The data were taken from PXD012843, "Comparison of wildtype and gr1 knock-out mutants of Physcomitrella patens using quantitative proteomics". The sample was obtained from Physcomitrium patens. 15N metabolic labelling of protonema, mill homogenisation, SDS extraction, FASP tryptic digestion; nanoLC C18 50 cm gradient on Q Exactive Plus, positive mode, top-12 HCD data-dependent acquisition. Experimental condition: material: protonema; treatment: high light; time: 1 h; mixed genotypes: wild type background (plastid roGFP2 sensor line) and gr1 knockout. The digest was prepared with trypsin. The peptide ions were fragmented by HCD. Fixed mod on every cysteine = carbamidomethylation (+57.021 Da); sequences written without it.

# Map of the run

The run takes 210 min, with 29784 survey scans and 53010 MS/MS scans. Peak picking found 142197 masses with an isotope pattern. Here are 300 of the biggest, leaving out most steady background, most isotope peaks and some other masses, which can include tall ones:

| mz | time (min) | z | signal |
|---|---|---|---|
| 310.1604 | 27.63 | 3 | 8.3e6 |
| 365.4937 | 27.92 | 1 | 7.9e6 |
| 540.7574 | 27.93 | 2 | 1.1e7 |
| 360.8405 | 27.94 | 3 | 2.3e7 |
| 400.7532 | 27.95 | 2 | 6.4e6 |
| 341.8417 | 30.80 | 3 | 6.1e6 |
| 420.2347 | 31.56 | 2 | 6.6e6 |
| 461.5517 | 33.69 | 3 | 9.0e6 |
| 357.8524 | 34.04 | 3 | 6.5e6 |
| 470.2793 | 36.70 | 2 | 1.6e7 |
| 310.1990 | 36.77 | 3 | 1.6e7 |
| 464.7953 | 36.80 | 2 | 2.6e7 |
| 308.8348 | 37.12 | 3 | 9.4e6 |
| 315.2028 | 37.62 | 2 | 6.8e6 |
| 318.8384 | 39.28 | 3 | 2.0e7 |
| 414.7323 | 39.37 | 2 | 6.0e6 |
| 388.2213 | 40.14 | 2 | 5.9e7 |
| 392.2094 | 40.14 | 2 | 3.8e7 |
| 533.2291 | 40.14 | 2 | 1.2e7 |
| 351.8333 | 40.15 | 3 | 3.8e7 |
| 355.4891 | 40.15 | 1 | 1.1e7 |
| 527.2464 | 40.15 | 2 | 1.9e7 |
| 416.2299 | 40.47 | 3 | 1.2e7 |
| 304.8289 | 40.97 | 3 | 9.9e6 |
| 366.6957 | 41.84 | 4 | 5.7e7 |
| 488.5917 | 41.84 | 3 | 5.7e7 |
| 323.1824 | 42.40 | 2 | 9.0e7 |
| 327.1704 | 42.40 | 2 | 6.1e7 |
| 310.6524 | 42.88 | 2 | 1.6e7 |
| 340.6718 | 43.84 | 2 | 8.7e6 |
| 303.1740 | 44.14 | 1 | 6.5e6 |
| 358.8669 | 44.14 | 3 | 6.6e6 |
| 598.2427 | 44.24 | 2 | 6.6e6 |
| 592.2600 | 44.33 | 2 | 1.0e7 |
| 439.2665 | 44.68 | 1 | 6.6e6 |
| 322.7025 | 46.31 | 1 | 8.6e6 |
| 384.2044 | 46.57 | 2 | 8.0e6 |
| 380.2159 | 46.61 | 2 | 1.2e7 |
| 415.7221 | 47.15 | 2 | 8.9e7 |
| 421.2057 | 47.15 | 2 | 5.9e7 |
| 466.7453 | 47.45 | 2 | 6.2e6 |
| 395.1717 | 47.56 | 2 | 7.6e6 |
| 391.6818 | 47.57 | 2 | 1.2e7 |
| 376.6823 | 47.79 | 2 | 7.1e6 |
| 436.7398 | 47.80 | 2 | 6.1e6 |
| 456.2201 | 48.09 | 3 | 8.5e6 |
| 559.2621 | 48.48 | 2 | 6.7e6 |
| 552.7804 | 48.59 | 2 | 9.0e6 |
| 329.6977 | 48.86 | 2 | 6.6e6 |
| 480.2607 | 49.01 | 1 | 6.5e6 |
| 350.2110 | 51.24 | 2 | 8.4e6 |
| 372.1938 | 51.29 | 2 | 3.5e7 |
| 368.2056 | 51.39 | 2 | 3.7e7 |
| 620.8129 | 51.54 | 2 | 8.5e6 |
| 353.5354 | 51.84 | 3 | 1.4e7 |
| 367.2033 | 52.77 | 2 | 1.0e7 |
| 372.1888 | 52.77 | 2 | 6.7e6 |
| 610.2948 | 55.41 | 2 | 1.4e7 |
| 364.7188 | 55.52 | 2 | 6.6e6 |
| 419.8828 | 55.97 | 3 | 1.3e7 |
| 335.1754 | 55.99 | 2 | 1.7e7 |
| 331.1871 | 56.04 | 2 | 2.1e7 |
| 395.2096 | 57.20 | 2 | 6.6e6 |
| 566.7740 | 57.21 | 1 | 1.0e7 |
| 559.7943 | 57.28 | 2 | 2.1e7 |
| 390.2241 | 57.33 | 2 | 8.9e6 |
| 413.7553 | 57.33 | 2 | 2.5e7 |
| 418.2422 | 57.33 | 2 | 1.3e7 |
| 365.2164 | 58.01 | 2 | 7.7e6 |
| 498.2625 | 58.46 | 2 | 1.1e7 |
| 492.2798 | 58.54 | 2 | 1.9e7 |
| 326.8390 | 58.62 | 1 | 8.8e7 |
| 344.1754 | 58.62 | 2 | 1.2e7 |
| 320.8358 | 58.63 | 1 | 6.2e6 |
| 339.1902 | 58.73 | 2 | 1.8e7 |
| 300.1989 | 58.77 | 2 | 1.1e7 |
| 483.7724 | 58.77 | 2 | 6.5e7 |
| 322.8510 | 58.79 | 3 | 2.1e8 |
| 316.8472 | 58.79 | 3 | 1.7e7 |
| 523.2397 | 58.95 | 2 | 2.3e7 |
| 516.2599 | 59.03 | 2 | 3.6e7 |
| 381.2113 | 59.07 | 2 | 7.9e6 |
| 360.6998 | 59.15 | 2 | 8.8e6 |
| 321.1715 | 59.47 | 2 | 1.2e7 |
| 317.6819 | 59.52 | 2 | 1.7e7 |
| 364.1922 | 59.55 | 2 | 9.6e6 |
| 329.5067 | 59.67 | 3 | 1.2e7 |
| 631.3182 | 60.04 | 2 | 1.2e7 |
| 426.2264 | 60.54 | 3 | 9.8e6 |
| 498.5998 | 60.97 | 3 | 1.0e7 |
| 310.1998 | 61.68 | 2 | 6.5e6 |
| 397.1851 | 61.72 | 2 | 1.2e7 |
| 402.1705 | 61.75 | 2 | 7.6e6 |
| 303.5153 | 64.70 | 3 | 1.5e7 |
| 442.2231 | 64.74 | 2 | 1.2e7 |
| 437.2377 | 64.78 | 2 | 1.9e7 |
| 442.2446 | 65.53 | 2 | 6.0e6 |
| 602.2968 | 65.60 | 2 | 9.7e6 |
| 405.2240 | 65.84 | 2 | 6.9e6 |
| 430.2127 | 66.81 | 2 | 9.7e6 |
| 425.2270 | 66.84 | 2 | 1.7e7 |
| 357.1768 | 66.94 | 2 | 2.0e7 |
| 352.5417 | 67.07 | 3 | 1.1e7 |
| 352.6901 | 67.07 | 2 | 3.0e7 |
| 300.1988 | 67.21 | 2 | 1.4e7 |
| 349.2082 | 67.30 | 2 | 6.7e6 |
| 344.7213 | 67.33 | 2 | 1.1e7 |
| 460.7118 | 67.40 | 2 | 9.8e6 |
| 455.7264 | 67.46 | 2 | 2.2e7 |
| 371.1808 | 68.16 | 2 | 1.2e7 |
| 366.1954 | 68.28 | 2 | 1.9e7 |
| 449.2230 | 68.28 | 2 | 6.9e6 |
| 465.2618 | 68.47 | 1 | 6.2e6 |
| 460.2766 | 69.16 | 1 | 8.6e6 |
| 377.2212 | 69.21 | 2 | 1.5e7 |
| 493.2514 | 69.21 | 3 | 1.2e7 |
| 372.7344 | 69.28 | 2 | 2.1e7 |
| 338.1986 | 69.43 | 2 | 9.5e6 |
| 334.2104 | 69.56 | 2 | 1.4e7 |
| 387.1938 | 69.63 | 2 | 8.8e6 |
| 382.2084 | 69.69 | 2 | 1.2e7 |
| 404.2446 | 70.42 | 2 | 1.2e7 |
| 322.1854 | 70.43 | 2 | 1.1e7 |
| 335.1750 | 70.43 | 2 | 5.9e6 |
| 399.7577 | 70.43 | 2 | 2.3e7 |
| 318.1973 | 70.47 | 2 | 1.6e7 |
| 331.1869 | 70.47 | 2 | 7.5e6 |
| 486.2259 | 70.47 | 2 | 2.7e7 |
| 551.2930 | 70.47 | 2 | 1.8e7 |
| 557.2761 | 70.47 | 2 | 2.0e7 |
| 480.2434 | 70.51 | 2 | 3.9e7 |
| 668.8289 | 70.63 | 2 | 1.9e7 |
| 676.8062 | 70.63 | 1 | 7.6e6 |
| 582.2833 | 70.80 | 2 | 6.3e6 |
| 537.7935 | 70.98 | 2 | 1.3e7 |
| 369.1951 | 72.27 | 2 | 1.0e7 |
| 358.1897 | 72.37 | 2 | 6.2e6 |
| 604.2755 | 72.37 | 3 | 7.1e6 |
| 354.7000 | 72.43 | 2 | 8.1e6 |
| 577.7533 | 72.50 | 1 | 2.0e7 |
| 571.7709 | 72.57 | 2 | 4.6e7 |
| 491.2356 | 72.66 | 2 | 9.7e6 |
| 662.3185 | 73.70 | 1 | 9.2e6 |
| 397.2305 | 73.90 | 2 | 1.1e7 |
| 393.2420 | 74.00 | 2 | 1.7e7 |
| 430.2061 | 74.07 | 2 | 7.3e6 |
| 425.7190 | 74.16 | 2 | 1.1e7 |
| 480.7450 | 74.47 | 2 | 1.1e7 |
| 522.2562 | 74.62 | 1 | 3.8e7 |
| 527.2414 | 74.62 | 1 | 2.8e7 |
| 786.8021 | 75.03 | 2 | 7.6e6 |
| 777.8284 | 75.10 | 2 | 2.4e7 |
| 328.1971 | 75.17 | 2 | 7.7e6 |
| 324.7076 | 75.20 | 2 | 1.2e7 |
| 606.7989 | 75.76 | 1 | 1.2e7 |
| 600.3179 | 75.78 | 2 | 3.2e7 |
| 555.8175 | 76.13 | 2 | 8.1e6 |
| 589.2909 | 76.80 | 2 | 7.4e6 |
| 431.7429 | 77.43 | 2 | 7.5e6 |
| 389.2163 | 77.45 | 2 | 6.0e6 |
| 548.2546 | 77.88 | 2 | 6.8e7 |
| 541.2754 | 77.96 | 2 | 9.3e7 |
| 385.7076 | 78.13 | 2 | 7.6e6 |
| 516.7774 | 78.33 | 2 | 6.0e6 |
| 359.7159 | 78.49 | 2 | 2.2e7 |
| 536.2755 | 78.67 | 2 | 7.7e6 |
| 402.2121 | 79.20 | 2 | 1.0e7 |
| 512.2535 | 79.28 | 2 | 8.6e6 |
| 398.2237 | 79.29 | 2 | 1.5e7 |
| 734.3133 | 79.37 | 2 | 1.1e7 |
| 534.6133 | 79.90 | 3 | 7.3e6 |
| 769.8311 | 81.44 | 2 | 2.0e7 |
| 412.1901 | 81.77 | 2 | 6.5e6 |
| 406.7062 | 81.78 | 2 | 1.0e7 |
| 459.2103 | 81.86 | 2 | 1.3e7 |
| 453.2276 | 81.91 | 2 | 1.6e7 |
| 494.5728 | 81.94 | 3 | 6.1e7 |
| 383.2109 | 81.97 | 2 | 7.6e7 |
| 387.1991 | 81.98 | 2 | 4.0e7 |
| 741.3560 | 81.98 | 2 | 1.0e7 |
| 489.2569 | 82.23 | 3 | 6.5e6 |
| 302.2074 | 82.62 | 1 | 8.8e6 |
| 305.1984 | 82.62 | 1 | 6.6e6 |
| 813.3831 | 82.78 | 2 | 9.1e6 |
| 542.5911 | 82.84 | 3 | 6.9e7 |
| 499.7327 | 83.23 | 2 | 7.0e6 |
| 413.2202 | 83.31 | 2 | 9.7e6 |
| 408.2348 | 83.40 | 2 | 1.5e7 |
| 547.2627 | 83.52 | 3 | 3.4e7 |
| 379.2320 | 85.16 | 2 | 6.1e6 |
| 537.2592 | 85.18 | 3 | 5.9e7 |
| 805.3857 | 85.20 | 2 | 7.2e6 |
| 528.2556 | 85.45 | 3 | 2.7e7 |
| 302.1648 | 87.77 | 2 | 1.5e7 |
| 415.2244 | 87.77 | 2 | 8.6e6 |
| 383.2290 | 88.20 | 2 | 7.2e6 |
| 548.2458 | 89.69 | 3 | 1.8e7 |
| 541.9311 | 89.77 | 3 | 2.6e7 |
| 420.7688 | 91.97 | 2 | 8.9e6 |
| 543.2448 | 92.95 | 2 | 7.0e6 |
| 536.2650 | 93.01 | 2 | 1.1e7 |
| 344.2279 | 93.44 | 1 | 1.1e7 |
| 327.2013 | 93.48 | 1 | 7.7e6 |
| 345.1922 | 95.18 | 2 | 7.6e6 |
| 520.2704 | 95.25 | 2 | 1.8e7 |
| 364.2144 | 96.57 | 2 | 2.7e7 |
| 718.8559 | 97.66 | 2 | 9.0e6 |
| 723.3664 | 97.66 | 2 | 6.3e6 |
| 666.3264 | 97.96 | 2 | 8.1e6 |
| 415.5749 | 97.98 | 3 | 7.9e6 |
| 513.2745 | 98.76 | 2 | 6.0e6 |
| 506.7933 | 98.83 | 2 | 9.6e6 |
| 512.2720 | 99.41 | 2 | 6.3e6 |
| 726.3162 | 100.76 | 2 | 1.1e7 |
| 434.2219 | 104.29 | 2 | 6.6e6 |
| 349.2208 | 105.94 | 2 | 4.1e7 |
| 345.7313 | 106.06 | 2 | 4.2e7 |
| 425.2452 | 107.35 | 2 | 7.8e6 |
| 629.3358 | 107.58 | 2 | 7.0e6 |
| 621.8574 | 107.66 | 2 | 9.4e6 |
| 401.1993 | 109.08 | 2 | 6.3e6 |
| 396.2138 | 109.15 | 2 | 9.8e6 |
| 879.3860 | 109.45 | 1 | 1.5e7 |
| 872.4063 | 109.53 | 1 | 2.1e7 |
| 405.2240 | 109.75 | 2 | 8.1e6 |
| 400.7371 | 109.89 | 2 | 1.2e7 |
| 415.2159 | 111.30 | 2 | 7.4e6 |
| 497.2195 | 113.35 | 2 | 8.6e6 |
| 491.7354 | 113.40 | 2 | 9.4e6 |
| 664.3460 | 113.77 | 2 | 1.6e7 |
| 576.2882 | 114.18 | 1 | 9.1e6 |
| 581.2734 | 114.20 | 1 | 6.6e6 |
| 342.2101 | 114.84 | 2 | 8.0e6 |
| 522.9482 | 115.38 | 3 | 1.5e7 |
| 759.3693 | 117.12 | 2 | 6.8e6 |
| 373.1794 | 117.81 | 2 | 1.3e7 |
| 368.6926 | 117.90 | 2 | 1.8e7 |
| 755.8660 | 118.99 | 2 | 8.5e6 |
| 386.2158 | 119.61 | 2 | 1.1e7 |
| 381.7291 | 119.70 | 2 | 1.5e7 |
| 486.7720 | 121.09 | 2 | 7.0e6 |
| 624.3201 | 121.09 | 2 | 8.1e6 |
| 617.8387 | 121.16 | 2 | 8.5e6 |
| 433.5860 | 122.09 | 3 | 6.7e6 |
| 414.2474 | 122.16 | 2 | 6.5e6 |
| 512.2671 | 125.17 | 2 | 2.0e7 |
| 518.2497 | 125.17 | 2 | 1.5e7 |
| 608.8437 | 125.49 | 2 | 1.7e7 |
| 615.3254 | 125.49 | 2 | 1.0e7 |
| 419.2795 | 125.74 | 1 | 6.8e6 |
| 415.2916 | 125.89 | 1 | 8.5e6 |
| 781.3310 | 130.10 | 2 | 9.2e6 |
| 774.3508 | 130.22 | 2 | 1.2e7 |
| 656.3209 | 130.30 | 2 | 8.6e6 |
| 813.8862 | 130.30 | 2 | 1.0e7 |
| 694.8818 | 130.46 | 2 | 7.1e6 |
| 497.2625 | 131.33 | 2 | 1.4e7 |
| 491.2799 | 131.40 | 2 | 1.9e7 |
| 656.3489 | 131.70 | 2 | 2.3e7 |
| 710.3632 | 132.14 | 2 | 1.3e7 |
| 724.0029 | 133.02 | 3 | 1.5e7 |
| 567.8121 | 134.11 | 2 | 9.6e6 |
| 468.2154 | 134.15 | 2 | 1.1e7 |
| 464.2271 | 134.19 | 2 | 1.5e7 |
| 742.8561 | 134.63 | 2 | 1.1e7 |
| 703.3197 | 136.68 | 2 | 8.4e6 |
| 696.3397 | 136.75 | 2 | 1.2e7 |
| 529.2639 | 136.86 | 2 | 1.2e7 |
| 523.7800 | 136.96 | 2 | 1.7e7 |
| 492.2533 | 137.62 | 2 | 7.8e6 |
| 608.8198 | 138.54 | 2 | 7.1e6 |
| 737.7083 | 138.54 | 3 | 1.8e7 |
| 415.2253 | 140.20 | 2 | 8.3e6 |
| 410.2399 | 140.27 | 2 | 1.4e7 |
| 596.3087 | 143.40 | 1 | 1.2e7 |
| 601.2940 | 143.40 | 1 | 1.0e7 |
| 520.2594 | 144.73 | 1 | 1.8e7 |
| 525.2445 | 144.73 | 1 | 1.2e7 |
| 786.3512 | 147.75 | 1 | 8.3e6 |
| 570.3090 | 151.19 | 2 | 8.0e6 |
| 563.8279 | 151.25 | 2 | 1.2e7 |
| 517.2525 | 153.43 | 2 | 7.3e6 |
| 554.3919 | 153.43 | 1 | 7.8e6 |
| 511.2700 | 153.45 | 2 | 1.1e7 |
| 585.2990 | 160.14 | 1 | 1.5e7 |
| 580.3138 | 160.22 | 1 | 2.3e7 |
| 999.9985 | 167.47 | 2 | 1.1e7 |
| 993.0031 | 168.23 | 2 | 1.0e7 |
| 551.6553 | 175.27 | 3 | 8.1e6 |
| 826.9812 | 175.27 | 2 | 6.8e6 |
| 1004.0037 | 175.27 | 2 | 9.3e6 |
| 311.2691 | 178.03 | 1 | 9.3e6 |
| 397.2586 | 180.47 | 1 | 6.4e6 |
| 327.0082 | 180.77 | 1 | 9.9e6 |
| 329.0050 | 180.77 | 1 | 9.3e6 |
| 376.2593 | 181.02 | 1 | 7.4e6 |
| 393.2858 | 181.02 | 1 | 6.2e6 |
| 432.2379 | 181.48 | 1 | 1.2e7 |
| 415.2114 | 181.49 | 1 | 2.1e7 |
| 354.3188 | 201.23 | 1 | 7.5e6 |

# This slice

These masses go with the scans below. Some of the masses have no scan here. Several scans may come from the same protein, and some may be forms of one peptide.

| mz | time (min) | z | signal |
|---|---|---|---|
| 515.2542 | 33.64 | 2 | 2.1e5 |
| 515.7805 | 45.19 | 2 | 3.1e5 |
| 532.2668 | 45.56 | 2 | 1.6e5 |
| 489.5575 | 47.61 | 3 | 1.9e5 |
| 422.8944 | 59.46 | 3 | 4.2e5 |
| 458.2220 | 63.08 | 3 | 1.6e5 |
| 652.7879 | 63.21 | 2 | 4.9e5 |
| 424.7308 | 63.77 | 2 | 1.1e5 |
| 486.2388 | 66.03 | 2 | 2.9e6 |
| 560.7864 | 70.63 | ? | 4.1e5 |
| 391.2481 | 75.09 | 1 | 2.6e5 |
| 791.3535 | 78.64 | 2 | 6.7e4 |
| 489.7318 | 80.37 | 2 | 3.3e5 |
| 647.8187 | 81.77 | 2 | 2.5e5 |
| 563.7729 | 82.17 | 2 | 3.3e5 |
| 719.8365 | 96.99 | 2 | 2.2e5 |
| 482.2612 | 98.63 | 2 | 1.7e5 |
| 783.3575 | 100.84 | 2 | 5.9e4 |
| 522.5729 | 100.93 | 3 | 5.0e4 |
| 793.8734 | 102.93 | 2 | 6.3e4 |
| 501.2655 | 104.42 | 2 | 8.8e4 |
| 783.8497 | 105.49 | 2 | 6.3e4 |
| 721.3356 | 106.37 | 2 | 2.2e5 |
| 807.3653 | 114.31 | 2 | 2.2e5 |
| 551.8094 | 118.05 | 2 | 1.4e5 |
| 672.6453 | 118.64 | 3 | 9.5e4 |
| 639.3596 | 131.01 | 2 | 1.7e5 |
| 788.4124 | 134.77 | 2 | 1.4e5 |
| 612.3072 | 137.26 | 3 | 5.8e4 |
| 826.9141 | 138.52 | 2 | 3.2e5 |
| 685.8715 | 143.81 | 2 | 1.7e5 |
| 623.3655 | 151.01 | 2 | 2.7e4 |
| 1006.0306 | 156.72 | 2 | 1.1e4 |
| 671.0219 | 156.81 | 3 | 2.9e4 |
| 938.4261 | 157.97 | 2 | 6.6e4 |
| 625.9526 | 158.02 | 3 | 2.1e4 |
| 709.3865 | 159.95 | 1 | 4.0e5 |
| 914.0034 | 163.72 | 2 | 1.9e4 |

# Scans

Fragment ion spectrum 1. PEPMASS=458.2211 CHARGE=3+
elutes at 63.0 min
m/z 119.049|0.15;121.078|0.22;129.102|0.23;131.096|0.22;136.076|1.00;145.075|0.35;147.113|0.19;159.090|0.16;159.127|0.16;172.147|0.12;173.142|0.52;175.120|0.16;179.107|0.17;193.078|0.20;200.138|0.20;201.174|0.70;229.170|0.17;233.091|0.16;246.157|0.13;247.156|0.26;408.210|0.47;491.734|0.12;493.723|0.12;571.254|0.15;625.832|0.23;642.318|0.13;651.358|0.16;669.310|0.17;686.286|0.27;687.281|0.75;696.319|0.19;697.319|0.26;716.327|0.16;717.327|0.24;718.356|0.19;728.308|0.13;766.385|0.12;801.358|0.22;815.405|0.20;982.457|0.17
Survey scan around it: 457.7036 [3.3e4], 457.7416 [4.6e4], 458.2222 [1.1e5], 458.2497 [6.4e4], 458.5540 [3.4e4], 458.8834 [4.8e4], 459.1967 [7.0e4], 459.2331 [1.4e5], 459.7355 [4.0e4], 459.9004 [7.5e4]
Fragment assignments: 175.120 y1 | 651.358 y5 | 766.385 y6 | 982.457 y8 | 491.734 y8++ | 136.076 imm. Y
Best match: YNISEDAYNKR, 90%

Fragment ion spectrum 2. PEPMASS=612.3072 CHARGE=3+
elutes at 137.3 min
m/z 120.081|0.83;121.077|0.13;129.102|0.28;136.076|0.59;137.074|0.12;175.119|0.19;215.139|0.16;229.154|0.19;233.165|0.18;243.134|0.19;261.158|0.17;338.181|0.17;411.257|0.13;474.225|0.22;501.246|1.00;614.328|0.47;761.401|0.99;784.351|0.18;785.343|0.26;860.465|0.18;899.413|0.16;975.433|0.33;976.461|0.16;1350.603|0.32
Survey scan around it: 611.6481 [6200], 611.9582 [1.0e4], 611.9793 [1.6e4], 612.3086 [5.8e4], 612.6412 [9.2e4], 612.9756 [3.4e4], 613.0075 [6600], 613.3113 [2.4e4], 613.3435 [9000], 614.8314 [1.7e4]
Fragment assignments: 175.119 y1 | 338.181 y2 | 501.246 y3 | 614.328 y4 | 761.401 y5 | 860.465 y6 | 243.134 b2 | 975.433 b8 | 215.139 a2 | 233.165 internal FI-CO | 261.158 internal FI | 120.081 imm. F | 136.076 imm. Y
Best match: IENKPDDYVFIYYR, 99%

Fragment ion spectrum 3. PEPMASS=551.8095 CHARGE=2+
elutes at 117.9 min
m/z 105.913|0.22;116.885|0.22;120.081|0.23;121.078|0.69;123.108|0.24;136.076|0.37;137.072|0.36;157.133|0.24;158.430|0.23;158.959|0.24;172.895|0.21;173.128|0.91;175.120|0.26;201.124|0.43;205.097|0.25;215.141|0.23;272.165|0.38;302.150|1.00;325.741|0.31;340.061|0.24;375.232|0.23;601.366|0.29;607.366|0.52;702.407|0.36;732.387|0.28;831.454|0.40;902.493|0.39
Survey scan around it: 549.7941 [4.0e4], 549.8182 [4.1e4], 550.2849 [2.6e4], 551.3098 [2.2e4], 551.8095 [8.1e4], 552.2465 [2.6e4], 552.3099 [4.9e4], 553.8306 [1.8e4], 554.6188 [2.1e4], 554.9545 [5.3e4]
Fragment assignments: 175.120 y1 | 375.232 y3 | 732.387 y6 | 831.454 y7 | 902.493 y8 | 201.124 b2 | 173.128 a2
Best match: TVAVELDISR, 95%

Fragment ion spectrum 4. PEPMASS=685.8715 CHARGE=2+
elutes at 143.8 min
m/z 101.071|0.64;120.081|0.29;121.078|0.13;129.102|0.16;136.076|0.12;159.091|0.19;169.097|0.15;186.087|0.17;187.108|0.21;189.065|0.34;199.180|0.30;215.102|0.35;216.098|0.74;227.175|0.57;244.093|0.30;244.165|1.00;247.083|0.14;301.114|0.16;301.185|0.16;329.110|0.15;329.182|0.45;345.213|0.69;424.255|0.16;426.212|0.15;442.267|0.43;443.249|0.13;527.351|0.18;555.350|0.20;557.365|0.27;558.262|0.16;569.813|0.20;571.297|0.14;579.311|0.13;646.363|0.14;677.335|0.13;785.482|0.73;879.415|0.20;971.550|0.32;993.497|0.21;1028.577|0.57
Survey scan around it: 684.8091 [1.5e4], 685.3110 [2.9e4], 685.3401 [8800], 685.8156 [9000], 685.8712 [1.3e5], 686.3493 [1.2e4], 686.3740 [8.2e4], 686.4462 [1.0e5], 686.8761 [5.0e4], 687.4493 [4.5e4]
Fragment assignments: 244.165 y2 | 345.213 y3 | 557.365 y5 | 785.482 y7 | 971.550 y8 | 1028.577 y9 | 215.102 b2 | 129.102 y1-H2O | 569.813 y10-H2O++ | 187.108 a2 | 301.114 internal DQG | 443.249 internal EVIT | 101.071 imm. Q | 159.091 imm. W
Best match: VDQGWVEVITPK, 99%

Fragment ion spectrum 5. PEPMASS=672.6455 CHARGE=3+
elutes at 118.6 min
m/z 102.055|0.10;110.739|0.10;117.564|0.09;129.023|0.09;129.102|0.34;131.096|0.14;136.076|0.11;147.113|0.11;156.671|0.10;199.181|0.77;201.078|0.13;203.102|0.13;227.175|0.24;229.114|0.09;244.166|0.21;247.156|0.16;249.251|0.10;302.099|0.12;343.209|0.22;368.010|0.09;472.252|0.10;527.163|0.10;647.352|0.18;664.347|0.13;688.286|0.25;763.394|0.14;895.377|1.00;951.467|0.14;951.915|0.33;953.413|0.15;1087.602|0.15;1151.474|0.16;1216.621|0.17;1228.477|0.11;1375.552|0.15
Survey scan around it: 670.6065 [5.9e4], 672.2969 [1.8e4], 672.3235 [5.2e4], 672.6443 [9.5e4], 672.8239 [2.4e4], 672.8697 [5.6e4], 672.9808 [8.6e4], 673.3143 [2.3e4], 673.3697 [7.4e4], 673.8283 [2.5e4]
Fragment assignments: 343.209 y3 | 472.252 y4 | 1151.474 y9 | 1375.552 y11 | 688.286 y11++ | 895.377 y15++ | 951.915 y16++ | 227.175 b2 | 199.181 a2 | 302.099 internal GDE | 102.055 imm. E | 136.076 imm. Y
Best match: ILGDEISHEEEEYEAPR, 90%

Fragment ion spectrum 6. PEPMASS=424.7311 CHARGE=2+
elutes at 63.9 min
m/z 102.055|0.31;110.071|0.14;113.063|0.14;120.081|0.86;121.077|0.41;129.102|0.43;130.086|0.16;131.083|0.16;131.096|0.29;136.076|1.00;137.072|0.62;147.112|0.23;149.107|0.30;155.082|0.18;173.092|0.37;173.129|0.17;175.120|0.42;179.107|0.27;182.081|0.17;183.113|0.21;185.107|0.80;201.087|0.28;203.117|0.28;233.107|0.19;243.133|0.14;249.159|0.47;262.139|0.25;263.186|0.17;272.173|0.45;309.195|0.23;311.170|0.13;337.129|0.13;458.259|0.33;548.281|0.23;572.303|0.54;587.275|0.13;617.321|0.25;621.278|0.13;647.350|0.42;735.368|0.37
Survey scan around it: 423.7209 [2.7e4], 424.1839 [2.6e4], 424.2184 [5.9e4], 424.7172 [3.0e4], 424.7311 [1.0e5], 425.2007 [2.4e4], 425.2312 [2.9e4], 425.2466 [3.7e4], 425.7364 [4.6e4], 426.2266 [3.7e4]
Fragment assignments: 147.112 y1 | 262.139 y2 | 458.259 y4 | 572.303 y5 | 735.368 y6 | 129.102 y1-H2O | 130.086 y1-NH3 | 249.159 a2 | 311.170 internal NPV | 136.076 imm. Y
Best match: IYNPVDK, 95%

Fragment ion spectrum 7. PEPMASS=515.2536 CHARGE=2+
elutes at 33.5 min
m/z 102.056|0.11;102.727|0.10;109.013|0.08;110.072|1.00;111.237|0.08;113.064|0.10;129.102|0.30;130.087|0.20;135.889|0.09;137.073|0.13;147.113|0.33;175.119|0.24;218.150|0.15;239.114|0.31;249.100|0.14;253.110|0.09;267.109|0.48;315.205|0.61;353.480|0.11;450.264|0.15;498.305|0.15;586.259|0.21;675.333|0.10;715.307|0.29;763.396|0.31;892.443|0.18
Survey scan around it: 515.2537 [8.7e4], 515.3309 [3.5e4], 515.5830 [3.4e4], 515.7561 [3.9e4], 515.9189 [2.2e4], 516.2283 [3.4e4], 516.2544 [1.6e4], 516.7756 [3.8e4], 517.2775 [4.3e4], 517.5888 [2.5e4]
Fragment assignments: 147.113 y1 | 218.150 y2 | 315.205 y3 | 763.396 y7 | 892.443 y8 | 267.109 b2 | 586.259 b5 | 715.307 b6 | 129.102 y1-H2O | 130.087 y1-NH3 | 249.100 b2-H2O | 239.114 a2 | 102.056 imm. E | 110.072 imm. H
Best match: HEFTAEPAK, 99%

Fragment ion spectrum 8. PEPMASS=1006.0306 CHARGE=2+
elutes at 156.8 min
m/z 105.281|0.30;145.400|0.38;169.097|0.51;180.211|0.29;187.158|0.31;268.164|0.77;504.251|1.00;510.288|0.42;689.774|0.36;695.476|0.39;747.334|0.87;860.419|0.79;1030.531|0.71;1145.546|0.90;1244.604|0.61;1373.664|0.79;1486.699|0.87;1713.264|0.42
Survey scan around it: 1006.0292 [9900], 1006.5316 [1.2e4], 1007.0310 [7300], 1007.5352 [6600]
Fragment assignments: 504.251 y5 | 747.334 y8 | 860.419 y9 | 1030.531 y11 | 1145.546 y12 | 1244.604 y13 | 1373.664 y14 | 169.097 internal PA | 268.164 internal PAV | 510.288 internal PAVLE
Best match: VGTPAVLEVDAVIGADGANSR, 90%

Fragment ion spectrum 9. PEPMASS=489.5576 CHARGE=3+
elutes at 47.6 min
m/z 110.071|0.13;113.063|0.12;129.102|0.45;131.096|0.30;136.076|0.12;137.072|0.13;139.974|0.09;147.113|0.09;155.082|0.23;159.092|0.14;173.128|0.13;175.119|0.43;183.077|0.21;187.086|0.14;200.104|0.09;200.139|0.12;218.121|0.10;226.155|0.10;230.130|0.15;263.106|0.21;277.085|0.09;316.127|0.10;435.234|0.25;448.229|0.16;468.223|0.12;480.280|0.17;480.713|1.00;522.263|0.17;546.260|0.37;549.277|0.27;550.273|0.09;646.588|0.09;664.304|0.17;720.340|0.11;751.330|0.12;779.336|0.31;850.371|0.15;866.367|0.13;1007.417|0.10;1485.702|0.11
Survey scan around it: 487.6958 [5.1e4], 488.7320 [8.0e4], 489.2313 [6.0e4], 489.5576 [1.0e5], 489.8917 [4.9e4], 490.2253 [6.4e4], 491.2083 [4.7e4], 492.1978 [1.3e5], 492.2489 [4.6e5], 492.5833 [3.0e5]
Fragment assignments: 175.119 y1 | 435.234 y3 | 218.121 y3++ | 522.263 y4 | 751.330 y6 | 866.367 y7 | 546.260 y9++ | 277.085 b2 | 468.223 prec-CH4SO+++ | 136.076 imm. Y
Best match: M[Oxidation]EVPKDNDSPYR, 99%

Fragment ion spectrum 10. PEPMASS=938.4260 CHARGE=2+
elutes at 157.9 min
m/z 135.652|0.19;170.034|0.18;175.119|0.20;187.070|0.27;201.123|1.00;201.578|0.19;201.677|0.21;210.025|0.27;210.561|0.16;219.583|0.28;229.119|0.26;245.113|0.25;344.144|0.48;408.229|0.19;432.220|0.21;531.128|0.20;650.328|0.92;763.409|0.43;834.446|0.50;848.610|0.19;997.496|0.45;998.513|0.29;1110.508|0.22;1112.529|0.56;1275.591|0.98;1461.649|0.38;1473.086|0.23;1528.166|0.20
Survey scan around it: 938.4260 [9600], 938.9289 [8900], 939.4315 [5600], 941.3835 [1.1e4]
Fragment assignments: 175.119 y1 | 432.220 y3 | 650.328 y5 | 763.409 y6 | 834.446 y7 | 997.496 y8 | 1112.529 y9 | 1275.591 y10 | 1461.649 y12 | 229.119 b2 | 344.144 b3 | 201.123 a2 | 187.070 internal DA
Best match: DIDAGEYDYAIAFQER, 99%

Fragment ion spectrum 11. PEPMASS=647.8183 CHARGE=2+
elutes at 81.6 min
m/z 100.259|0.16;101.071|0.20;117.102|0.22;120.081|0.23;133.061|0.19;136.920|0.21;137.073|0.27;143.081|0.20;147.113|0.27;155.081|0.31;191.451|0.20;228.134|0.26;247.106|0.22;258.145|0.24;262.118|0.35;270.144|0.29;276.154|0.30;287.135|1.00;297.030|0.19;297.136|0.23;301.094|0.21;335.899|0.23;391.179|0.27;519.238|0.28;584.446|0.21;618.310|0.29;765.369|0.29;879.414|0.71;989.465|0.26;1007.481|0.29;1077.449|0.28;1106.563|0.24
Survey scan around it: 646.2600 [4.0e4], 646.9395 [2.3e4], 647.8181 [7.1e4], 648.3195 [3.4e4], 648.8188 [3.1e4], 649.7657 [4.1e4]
Fragment assignments: 147.113 y1 | 276.154 y2 | 391.179 y3 | 519.238 y4 | 618.310 y5 | 765.369 y6 | 879.414 y7 | 1007.481 y8 | 1106.563 y9 | 258.145 y2-H2O | 989.465 y8-H2O | 270.144 b3-H2O | 228.134 internal VQ | 262.118 internal NF | 101.071 imm. Q | 120.081 imm. F
Best match: STVQNFVQDEK, 99%

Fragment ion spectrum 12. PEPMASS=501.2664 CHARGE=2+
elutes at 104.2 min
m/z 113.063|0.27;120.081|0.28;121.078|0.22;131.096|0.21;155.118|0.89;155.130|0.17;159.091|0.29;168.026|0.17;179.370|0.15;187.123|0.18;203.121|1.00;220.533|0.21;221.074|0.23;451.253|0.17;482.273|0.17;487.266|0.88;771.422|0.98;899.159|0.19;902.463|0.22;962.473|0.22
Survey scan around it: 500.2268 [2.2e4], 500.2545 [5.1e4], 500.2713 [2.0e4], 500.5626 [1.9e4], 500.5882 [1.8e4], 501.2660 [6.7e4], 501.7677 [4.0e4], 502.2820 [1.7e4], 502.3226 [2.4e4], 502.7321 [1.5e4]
Fragment assignments: 487.266 y4 | 771.422 y7 | 902.463 y8 | 203.121 a2 | 159.091 imm. W
Best match: VMANVPGWK, 75%

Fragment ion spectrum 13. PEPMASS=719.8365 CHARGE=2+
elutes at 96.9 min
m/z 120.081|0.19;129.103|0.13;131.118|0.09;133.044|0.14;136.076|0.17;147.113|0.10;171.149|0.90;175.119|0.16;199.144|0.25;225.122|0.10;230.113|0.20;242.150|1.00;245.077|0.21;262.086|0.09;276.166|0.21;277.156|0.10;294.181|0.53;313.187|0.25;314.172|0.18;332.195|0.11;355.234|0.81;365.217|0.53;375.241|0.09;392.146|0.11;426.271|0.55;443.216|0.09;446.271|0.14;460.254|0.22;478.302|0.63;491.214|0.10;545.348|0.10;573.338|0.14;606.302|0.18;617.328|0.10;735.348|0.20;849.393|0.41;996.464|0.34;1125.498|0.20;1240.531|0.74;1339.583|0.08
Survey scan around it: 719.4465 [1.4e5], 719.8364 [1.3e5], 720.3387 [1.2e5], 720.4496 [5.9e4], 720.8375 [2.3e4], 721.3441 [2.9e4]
Fragment assignments: 175.119 y1 | 276.166 y2 | 375.241 y3 | 446.271 y4 | 606.302 y5 | 735.348 y6 | 849.393 y7 | 996.464 y8 | 1125.498 y9 | 1240.531 y10 | 1339.583 y11 | 199.144 b2 | 314.172 b3 | 443.216 b4 | 171.149 a2 | 245.077 internal DE | 392.146 internal DEF | 491.214 internal VDEF | 120.081 imm. F | 133.044 imm. C(cam)
Best match: VVDEFNECAVTR, 99%

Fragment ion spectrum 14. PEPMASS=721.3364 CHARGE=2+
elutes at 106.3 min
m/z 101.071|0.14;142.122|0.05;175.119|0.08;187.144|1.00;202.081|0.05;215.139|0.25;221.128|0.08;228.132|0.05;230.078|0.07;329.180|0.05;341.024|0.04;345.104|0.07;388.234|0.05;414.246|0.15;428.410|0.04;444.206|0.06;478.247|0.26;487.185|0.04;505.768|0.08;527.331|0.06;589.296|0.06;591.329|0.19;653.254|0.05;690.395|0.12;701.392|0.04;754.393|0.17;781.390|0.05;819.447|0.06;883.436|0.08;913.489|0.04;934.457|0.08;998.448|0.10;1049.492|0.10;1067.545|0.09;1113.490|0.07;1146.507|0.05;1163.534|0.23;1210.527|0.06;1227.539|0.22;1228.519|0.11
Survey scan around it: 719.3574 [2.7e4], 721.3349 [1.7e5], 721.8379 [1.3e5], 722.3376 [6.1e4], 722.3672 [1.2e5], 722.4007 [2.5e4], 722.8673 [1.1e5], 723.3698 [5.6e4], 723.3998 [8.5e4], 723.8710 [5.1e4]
Fragment assignments: 175.119 y1 | 478.247 y4 | 591.329 y5 | 754.393 y6 | 883.436 y7 | 998.448 y8 | 1113.490 y9 | 1227.539 y10 | 215.139 b2 | 329.180 b3 | 444.206 b4 | 414.246 y4-CH4SO | 527.331 y5-CH4SO | 690.395 y6-CH4SO | 1049.492 y9-CH4SO | 1163.534 y10-CH4SO | 187.144 a2 | 202.081 internal ND-CO | 230.078 internal ND | 345.104 internal NDD
Best match: TLNDDEYIGM[Oxidation]VR, 99%

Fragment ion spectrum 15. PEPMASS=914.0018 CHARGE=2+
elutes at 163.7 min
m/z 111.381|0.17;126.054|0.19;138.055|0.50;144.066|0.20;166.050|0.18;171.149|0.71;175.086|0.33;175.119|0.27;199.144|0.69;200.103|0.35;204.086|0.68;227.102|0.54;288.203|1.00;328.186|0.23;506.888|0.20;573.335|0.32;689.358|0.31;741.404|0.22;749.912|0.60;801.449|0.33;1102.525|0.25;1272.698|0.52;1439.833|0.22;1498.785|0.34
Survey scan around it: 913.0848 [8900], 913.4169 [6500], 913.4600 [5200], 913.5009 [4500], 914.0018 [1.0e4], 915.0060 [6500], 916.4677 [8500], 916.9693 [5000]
Fragment assignments: 175.119 y1 | 288.203 y2 | 573.335 y5 | 801.449 y7 | 749.912 y14++ | 199.144 b2 | 328.186 b3 | 171.149 a2 | 227.102 internal EP
Best match: VVEPETGSILIDGIDIR picked at isotope +1, 90%

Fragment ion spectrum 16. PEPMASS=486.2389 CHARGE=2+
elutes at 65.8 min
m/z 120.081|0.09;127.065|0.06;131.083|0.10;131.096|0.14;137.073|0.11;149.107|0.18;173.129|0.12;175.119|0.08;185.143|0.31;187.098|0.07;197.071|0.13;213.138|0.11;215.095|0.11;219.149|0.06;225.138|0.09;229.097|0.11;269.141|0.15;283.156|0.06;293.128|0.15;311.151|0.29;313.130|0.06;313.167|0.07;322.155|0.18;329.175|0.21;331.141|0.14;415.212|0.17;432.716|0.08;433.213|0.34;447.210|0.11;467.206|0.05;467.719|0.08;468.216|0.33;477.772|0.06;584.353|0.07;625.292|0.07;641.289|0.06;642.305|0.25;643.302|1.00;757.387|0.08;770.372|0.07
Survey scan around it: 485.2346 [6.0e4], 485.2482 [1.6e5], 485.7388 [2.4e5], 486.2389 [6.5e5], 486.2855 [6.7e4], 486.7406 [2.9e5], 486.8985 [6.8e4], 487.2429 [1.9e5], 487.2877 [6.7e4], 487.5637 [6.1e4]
Fragment assignments: none
Best match: unassigned

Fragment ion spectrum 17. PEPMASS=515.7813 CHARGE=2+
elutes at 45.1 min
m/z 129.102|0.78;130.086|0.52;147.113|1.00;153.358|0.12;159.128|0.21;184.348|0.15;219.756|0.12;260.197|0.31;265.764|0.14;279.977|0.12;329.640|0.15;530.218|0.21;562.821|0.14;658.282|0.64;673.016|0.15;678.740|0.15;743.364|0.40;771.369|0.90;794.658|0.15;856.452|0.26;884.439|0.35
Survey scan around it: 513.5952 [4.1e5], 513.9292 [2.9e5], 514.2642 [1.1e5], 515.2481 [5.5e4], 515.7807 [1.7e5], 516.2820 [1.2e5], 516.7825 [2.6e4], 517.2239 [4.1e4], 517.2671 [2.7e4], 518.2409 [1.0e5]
Fragment assignments: 147.113 y1 | 260.197 y2 | 530.218 b4 | 658.282 b5 | 329.640 b5++ | 771.369 b6 | 884.439 b7 | 129.102 y1-H2O | 130.086 y1-NH3 | 856.452 y7-H2O | 743.364 a6
Best match: RDEEQLLK, 95%

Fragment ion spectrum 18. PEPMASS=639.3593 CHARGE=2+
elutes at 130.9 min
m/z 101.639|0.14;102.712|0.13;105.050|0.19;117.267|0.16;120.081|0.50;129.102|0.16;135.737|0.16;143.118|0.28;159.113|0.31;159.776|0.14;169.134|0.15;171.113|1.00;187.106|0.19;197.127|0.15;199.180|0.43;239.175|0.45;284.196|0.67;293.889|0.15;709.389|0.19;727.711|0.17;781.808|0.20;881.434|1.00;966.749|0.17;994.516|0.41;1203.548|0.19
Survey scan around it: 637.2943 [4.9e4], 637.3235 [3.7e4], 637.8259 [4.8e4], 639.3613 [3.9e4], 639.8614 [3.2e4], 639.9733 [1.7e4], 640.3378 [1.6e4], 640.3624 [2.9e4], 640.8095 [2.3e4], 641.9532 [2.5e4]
Fragment assignments: 709.389 y7 | 881.434 y9 | 994.516 y10 | 171.113 b2 | 284.196 b3 | 129.102 y1-H2O | 143.118 a2
Best match: VALIGDAAGYVTK, 90%

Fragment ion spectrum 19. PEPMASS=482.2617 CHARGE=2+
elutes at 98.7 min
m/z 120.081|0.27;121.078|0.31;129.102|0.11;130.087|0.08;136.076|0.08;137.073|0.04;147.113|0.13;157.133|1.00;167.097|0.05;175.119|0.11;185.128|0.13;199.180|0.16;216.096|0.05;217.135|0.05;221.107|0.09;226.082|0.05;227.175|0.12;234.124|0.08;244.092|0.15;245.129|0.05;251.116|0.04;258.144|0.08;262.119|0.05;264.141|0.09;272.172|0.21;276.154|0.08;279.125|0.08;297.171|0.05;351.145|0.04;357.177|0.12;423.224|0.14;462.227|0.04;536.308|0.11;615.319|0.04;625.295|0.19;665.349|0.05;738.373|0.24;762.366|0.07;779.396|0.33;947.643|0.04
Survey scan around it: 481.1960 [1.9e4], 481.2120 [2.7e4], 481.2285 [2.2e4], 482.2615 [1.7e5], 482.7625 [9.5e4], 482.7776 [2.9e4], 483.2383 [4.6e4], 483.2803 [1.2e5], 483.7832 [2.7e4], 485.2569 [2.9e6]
Fragment assignments: 147.113 y1 | 276.154 y2 | 423.224 y3 | 536.308 y4 | 665.349 y5 | 779.396 y6 | 185.128 b2 | 129.102 y1-H2O | 130.087 y1-NH3 | 258.144 y2-H2O | 762.366 y6-NH3 | 157.133 a2 | 216.096 internal NE-CO | 226.082 internal NE-H2O | 244.092 internal NE | 357.177 internal INE | 120.081 imm. F
Best match: AINEIFEK, 99%

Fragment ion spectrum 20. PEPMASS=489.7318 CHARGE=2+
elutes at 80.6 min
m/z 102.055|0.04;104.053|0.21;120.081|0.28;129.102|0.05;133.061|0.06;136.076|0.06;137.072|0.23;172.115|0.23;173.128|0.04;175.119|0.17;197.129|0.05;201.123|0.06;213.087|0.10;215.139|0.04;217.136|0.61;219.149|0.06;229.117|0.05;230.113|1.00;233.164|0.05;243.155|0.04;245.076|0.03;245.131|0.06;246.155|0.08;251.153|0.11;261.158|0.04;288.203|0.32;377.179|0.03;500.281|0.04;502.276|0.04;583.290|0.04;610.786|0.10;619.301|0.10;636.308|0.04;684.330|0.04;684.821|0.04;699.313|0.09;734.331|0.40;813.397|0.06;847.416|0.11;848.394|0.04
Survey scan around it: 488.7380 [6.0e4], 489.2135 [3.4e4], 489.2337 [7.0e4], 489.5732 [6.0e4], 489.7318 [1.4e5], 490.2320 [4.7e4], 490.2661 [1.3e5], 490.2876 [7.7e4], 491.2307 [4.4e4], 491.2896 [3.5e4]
Fragment assignments: 175.119 y1 | 288.203 y2 | 619.301 y5 | 734.331 y6 | 847.416 y7 | 245.131 b2 | 217.136 a2 | 102.055 imm. E | 104.053 imm. M
Best match: MIDESDLR, 98%

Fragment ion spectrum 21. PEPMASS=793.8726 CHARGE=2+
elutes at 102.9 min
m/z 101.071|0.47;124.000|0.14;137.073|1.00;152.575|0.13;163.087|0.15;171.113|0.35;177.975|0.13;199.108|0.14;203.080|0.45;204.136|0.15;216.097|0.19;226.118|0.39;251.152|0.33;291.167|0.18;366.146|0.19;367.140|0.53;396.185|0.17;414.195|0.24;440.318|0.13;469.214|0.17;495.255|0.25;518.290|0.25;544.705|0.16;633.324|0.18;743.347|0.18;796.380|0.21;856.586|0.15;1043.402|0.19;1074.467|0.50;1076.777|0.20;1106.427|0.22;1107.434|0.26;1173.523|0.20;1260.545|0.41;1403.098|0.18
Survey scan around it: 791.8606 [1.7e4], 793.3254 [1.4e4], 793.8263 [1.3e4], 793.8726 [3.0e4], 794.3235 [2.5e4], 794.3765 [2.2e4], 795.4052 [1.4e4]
Fragment assignments: 204.136 y2 | 291.167 y3 | 518.290 y5 | 633.324 y6 | 796.380 y7 | 1074.467 y9 | 1173.523 y10 | 743.347 y13++ | 199.108 b2 | 414.195 b4 | 396.185 b4-H2O | 495.255 b5-H2O | 171.113 a2 | 101.071 imm. Q
Best match: TPQSVYDYDLNSGK, 99%

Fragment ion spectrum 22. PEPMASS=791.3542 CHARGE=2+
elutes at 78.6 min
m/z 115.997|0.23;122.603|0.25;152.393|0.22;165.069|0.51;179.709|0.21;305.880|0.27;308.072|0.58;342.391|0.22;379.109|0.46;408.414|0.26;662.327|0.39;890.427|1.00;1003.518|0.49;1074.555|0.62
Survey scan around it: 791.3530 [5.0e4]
Fragment assignments: 662.327 y7 | 890.427 y9 | 1003.518 y10 | 1074.555 y11 | 308.072 b2 | 379.109 b3
Best match: M[Oxidation]CAEAIVEGSANGTR, 90%

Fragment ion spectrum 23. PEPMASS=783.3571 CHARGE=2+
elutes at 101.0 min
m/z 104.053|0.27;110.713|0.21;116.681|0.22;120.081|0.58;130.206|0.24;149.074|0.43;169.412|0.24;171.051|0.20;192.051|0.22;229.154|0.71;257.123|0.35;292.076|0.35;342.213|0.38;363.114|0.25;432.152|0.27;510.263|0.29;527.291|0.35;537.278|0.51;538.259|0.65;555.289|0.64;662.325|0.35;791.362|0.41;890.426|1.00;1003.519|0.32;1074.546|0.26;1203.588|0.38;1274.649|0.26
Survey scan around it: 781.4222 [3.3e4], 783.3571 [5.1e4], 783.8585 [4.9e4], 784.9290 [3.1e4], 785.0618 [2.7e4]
Against scan 22, the neutral mass is about 15.99 Da lighter. Recurring here: that scan's y7, y9, y10 and y11. Shifted by that mass: scan 22's b2 to 292.076, b3 to 363.114.
Fragment assignments: 662.325 y7 | 791.362 y8 | 890.426 y9 | 1003.519 y10 | 1074.546 y11 | 1203.588 y12 | 1274.649 y13 | 292.076 b2 | 363.114 b3 | 432.152 internal CAEA | 104.053 imm. M
Best match: MCAEAIVEGSANGTR, 99%

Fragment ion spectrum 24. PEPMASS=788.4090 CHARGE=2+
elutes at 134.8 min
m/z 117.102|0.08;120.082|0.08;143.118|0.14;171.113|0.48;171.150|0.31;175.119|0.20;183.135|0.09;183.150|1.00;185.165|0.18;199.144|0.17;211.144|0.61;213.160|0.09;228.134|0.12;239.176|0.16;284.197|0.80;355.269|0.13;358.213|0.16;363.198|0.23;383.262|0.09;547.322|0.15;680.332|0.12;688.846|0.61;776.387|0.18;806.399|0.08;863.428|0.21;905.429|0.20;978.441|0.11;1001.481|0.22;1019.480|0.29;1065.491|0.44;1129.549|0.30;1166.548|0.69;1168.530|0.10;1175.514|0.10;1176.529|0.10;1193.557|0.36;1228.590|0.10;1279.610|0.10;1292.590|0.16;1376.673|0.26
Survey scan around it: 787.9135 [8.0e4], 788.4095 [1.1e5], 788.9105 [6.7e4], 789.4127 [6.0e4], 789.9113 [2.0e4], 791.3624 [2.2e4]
Fragment assignments: 175.119 y1 | 806.399 y6 | 863.428 y7 | 978.441 y8 | 1065.491 y9 | 1193.557 y10 | 1292.590 y11 | 171.113 b2 | 284.197 b3 | 383.262 b4 | 1129.549 y10-CH4SO | 1175.514 y10-H2O | 1176.529 y10-NH3 | 143.118 a2 | 355.269 a4
Best match: VALVQSDGLM[Oxidation]ELER, 99%
Looks chimeric with: VVPIFNENDAISTR (2+), giving 199.144 b2 | 363.198 y3 | 547.322 y5 | 776.387 y7 | 905.429 y8 | 1019.480 y9 | 1166.548 y10 | 1376.673 y12

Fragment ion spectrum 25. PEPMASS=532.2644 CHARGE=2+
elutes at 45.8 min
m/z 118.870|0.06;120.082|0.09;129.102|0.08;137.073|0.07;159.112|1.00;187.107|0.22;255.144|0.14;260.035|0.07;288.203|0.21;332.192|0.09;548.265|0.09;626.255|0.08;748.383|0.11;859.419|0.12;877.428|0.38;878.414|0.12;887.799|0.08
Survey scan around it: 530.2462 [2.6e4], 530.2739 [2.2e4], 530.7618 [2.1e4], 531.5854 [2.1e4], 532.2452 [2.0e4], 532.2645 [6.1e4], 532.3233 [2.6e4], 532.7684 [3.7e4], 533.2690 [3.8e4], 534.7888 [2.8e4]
Fragment assignments: 332.192 y3 | 548.265 y5 | 748.383 y7 | 877.428 y8 | 187.107 b2 | 129.102 y1-H2O | 859.419 y8-H2O | 159.112 a2
Best match: SVESLSEGQK, 90%

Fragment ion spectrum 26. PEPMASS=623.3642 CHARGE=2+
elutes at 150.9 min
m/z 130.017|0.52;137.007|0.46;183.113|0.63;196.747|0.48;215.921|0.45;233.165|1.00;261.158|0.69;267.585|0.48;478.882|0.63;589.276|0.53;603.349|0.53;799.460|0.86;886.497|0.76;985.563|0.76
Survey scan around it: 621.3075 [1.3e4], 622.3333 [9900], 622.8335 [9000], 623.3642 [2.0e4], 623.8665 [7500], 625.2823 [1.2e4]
Fragment assignments: 603.349 y5 | 799.460 y7 | 886.497 y8 | 985.563 y9 | 261.158 b2 | 233.165 a2
Best match: IFVSPVSDIIR, 90%

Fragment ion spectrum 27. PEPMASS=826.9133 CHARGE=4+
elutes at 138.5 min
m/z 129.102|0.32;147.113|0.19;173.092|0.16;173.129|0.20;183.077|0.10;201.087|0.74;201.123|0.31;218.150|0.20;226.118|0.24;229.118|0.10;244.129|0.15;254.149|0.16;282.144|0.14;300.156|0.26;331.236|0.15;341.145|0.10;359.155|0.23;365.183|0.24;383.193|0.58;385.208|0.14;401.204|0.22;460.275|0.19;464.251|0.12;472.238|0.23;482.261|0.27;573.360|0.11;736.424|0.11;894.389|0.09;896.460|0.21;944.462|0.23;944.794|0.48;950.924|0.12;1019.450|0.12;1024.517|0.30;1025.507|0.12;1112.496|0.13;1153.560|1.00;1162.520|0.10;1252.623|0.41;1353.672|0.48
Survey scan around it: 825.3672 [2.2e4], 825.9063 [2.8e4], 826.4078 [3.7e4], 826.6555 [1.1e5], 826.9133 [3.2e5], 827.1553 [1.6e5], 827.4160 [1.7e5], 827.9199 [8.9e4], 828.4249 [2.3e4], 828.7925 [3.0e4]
Fragment assignments: 147.113 y1 | 894.389 y15++ | 950.924 y16++ | 1019.450 y17++ | 1112.496 y18++ | 944.462 y25+++ | 244.129 b2 | 359.155 b3 | 472.238 b4 | 129.102 y1-H2O | 226.118 b2-H2O | 341.145 b3-H2O | 482.261 b10-NH3++ | 944.794 y25+++ M+1
Best match: DKDLPAGGLLVWHIDETKDDNTSEQTNYK picked at isotope +2, 90%

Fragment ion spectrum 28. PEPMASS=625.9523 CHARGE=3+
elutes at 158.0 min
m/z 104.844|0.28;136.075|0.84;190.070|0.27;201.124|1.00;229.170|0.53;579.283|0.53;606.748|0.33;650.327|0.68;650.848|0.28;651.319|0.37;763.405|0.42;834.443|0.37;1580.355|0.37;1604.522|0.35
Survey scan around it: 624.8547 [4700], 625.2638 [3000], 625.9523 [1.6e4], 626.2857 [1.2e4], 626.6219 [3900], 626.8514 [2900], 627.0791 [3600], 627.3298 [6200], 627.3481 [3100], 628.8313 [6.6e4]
The same neutral mass as scan 10, at another charge and at about the same time. The peaks in common include scan 10's y5, y6 and y7.
Fragment assignments: 579.283 y4 | 650.327 y5 | 763.405 y6 | 834.443 y7 | 201.124 a2 | 136.075 imm. Y
Best match: DIDAGEYDYAIAFQER, 90%

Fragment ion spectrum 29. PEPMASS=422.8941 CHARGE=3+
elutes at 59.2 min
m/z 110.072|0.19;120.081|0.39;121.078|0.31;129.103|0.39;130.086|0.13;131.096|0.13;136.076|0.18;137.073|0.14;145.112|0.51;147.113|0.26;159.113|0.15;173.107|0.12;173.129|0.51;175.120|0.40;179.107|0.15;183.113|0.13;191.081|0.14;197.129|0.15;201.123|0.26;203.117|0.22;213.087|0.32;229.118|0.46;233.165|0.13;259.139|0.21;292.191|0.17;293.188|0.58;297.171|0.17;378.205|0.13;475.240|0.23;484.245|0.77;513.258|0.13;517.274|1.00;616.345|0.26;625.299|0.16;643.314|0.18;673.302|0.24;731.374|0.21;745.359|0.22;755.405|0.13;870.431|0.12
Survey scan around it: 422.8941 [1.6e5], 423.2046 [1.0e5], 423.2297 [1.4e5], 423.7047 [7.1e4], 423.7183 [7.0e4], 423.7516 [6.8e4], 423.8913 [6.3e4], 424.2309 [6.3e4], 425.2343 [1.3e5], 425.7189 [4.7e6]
Fragment assignments: 147.113 y1 | 755.405 y6 | 378.205 y6++ | 870.431 y7 | 484.245 y8++ | 129.103 y1-H2O | 130.086 y1-NH3 | 475.240 y8-H2O++ | 159.113 a2 | 110.072 imm. H
Best match: VSLPDVKDEHK, 90%

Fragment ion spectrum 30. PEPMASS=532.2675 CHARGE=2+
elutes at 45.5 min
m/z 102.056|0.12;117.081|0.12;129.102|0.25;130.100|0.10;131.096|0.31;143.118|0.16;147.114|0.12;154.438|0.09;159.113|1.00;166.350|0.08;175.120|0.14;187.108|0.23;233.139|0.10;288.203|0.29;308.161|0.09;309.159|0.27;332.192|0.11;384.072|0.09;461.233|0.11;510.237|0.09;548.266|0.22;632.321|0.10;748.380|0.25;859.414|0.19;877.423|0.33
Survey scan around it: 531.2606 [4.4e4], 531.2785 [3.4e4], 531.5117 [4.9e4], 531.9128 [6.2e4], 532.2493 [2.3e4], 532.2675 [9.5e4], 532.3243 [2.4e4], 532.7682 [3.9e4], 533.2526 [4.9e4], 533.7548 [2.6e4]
Same precursor as scan 25 and at about the same time. Shared peaks include that scan's b2, y3, y5, y7 and y8.
Fragment assignments: 147.114 y1 | 332.192 y3 | 461.233 y4 | 548.266 y5 | 748.380 y7 | 877.423 y8 | 187.108 b2 | 129.102 y1-H2O | 859.414 y8-H2O | 159.113 a2 | 102.056 imm. E
Best match: SVESLSEGQK, 99%

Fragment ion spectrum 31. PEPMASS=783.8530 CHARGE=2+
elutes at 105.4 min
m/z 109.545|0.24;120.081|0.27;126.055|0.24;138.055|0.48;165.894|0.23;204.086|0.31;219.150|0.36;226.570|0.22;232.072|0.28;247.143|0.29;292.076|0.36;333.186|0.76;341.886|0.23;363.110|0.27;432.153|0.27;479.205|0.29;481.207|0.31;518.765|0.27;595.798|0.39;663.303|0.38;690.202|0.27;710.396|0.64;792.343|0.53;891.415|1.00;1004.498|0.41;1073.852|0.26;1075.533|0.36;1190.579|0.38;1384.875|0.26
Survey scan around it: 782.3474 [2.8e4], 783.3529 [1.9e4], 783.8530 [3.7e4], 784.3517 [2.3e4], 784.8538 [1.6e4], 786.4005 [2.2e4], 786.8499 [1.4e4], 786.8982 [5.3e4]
Relative to scan 23, the neutral mass is about 0.99 Da heavier. Recurring here: that scan's b2 and b3. Shifted by that mass: scan 23's y7 to 663.303, y8 to 792.343, y9 to 891.415, y10 to 1004.498, y11 to 1075.533.
Fragment assignments: 333.186 y3 | 663.303 y7 | 792.343 y8 | 891.415 y9 | 1004.498 y10 | 1075.533 y11 | 292.076 b2 | 363.110 b3 | 432.153 internal CAEA
Best match: MCAEAIVEGSAN[Deamidated]GTR, 98%

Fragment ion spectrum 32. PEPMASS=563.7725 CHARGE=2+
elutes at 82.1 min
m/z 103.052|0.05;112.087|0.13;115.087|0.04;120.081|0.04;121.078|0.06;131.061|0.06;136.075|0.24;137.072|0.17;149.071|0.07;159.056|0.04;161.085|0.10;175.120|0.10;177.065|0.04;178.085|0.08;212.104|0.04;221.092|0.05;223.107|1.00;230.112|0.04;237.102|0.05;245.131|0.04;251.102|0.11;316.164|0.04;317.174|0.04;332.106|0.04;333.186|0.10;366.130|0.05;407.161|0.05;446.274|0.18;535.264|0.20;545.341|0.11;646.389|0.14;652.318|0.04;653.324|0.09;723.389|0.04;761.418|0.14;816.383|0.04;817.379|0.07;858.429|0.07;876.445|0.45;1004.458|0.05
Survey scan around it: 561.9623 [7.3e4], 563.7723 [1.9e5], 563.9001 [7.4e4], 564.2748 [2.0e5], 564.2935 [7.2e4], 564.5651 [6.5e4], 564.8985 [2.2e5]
Fragment assignments: 175.120 y1 | 333.186 y3 | 446.274 y4 | 545.341 y5 | 646.389 y6 | 761.418 y7 | 876.445 y8 | 251.102 b2 | 366.130 b3 | 316.164 y3-NH3 | 858.429 y8-H2O | 223.107 a2 | 112.087 imm. R-NH3 | 136.075 imm. Y
Best match: SYDDTVISAR, 99%

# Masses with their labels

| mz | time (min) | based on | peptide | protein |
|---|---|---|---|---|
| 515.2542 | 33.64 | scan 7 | HEFTAEPAK | VDE lipocalin domain-containing protein (A0A2K1KUF6) |
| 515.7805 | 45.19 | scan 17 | RDEEQLLK | VDE lipocalin domain-containing protein (A0A2K1KUF6) |
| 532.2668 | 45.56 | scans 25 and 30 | SVESLSEGQK | Prolyl endopeptidase (A0A2K1KFR4) |
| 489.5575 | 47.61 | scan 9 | M[Oxidation]EVPKDNDSPYR | Geranylgeranyl diphosphate reductase, chloroplastic (A9U1T8) |
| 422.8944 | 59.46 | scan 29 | VSLPDVKDEHK | Peptidase M6-like domain-containing protein (A0A7I4AJ60) |
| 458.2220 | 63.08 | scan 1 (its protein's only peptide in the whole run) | YNISEDAYNKR | CAP-Gly domain-containing protein (A0A2K1JME4) (rests on one peptide) |
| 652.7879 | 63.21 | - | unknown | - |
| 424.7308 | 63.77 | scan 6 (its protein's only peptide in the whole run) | IYNPVDK | Peroxidase (A9S3T7) (rests on one peptide) |
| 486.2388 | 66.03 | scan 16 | unknown | - |
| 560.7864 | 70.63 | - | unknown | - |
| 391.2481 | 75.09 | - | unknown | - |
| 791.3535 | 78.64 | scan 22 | M[Oxidation]CAEAIVEGSANGTR | Geranylgeranyl diphosphate reductase, chloroplastic (A9U1T8) |
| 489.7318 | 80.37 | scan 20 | MIDESDLR | Geranylgeranyl diphosphate reductase, chloroplastic (A9U1T8) |
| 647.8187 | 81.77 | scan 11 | STVQNFVQDEK | VDE lipocalin domain-containing protein (A0A2K1KUF6) |
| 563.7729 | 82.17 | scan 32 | SYDDTVISAR | Legume lectin domain-containing protein (A9SGF7) |
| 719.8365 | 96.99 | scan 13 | VVDEFNECAVTR | VDE lipocalin domain-containing protein (A0A2K1KUF6) |
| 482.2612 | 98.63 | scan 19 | AINEIFEK | 60S ribosomal protein L18a (A9S8S7) |
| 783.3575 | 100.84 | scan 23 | MCAEAIVEGSANGTR | Geranylgeranyl diphosphate reductase, chloroplastic (A9U1T8) |
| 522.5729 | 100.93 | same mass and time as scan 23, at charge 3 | MCAEAIVEGSANGTR | Geranylgeranyl diphosphate reductase, chloroplastic (A9U1T8) |
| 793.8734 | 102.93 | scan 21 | TPQSVYDYDLNSGK | Prolyl endopeptidase (A0A2K1KFR4) |
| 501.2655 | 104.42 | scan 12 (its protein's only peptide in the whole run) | VMANVPGWK (uncertain) | NADH dehydrogenase [ubiquinone] 1 alpha subcomplex subunit 13 (A9TJ51), if the peptide is right (rests on one peptide) |
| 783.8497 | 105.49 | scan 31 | MCAEAIVEGSAN[Deamidated]GTR | Geranylgeranyl diphosphate reductase, chloroplastic (A9U1T8) |
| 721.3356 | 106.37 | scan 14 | TLNDDEYIGM[Oxidation]VR | Geranylgeranyl diphosphate reductase, chloroplastic (A9U1T8) |
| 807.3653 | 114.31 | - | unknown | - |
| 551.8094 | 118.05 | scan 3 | TVAVELDISR | Legume lectin domain-containing protein (A9SGF7) |
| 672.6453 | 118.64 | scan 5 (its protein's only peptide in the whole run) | ILGDEISHEEEEYEAPR | Mitochondrial glycoprotein (A9STW5) (rests on one peptide) |
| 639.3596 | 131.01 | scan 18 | VALIGDAAGYVTK | a variant or close relative of Geranylgeranyl diphosphate reductase, chloroplastic (A9U1T8) |
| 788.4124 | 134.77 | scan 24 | VALVQSDGLM[Oxidation]ELER | Peptidase M6-like domain-containing protein (A0A7I4AJ60) |
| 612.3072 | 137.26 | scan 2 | IENKPDDYVFIYYR | VDE lipocalin domain-containing protein (A0A2K1KUF6) |
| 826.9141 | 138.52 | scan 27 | DKDLPAGGLLVWHIDETKDDNTSEQTNYK picked at isotope +2 | Peptidase M6-like domain-containing protein (A0A7I4AJ60) |
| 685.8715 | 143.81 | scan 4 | VDQGWVEVITPK | Peptidase M6-like domain-containing protein (A0A7I4AJ60) |
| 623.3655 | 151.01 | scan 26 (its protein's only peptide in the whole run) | IFVSPVSDIIR | PpGLB1 (rests on one peptide) |
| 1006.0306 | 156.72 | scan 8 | VGTPAVLEVDAVIGADGANSR | a variant or close relative of Geranylgeranyl diphosphate reductase, chloroplastic (A9U1T8) |
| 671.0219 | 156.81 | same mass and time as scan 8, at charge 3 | VGTPAVLEVDAVIGADGANSR | a variant or close relative of Geranylgeranyl diphosphate reductase, chloroplastic (A9U1T8) |
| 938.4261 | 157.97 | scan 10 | DIDAGEYDYAIAFQER | Geranylgeranyl diphosphate reductase, chloroplastic (A9U1T8) |
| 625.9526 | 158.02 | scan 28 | DIDAGEYDYAIAFQER | Geranylgeranyl diphosphate reductase, chloroplastic (A9U1T8) |
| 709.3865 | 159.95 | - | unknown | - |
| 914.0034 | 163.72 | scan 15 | VVEPETGSILIDGIDIR picked at isotope +1 | ABC-type xenobiotic transporter (A0A2K1JQH6) |

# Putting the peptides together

- Scans 2, 7, 11, 13 and 17: 5 peptides of VDE lipocalin domain-containing protein (LOC112279974, A0A2K1KUF6). These scans cover residues 205-216, 268-276, 296-306, 332-345 and 472-479 of its 531 residues.
- Scans 3 and 32: 2 peptides of Legume lectin domain-containing protein (LOC112279185, A9SGF7). These scans cover residues 72-81 and 164-173 of its 297 residues.
- Scans 4, 24, 27 and 29: 4 peptides of Peptidase M6-like domain-containing protein (LOC112290453, A0A7I4AJ60). These scans cover residues 361-372, 377-387 and 413-455 of its 538 residues.
- Scans 8, 9, 10, 14, 18, 20, 22, 23, 28 and 31: 7 peptides of Geranylgeranyl diphosphate reductase, chloroplastic (LOC112295439, A9U1T8) or of its close relatives.
- Scans 21, 25 and 30: 2 peptides of Prolyl endopeptidase (LOC112283740, A0A2K1KFR4). These scans cover residues 459-468 and 499-512 of its 804 residues.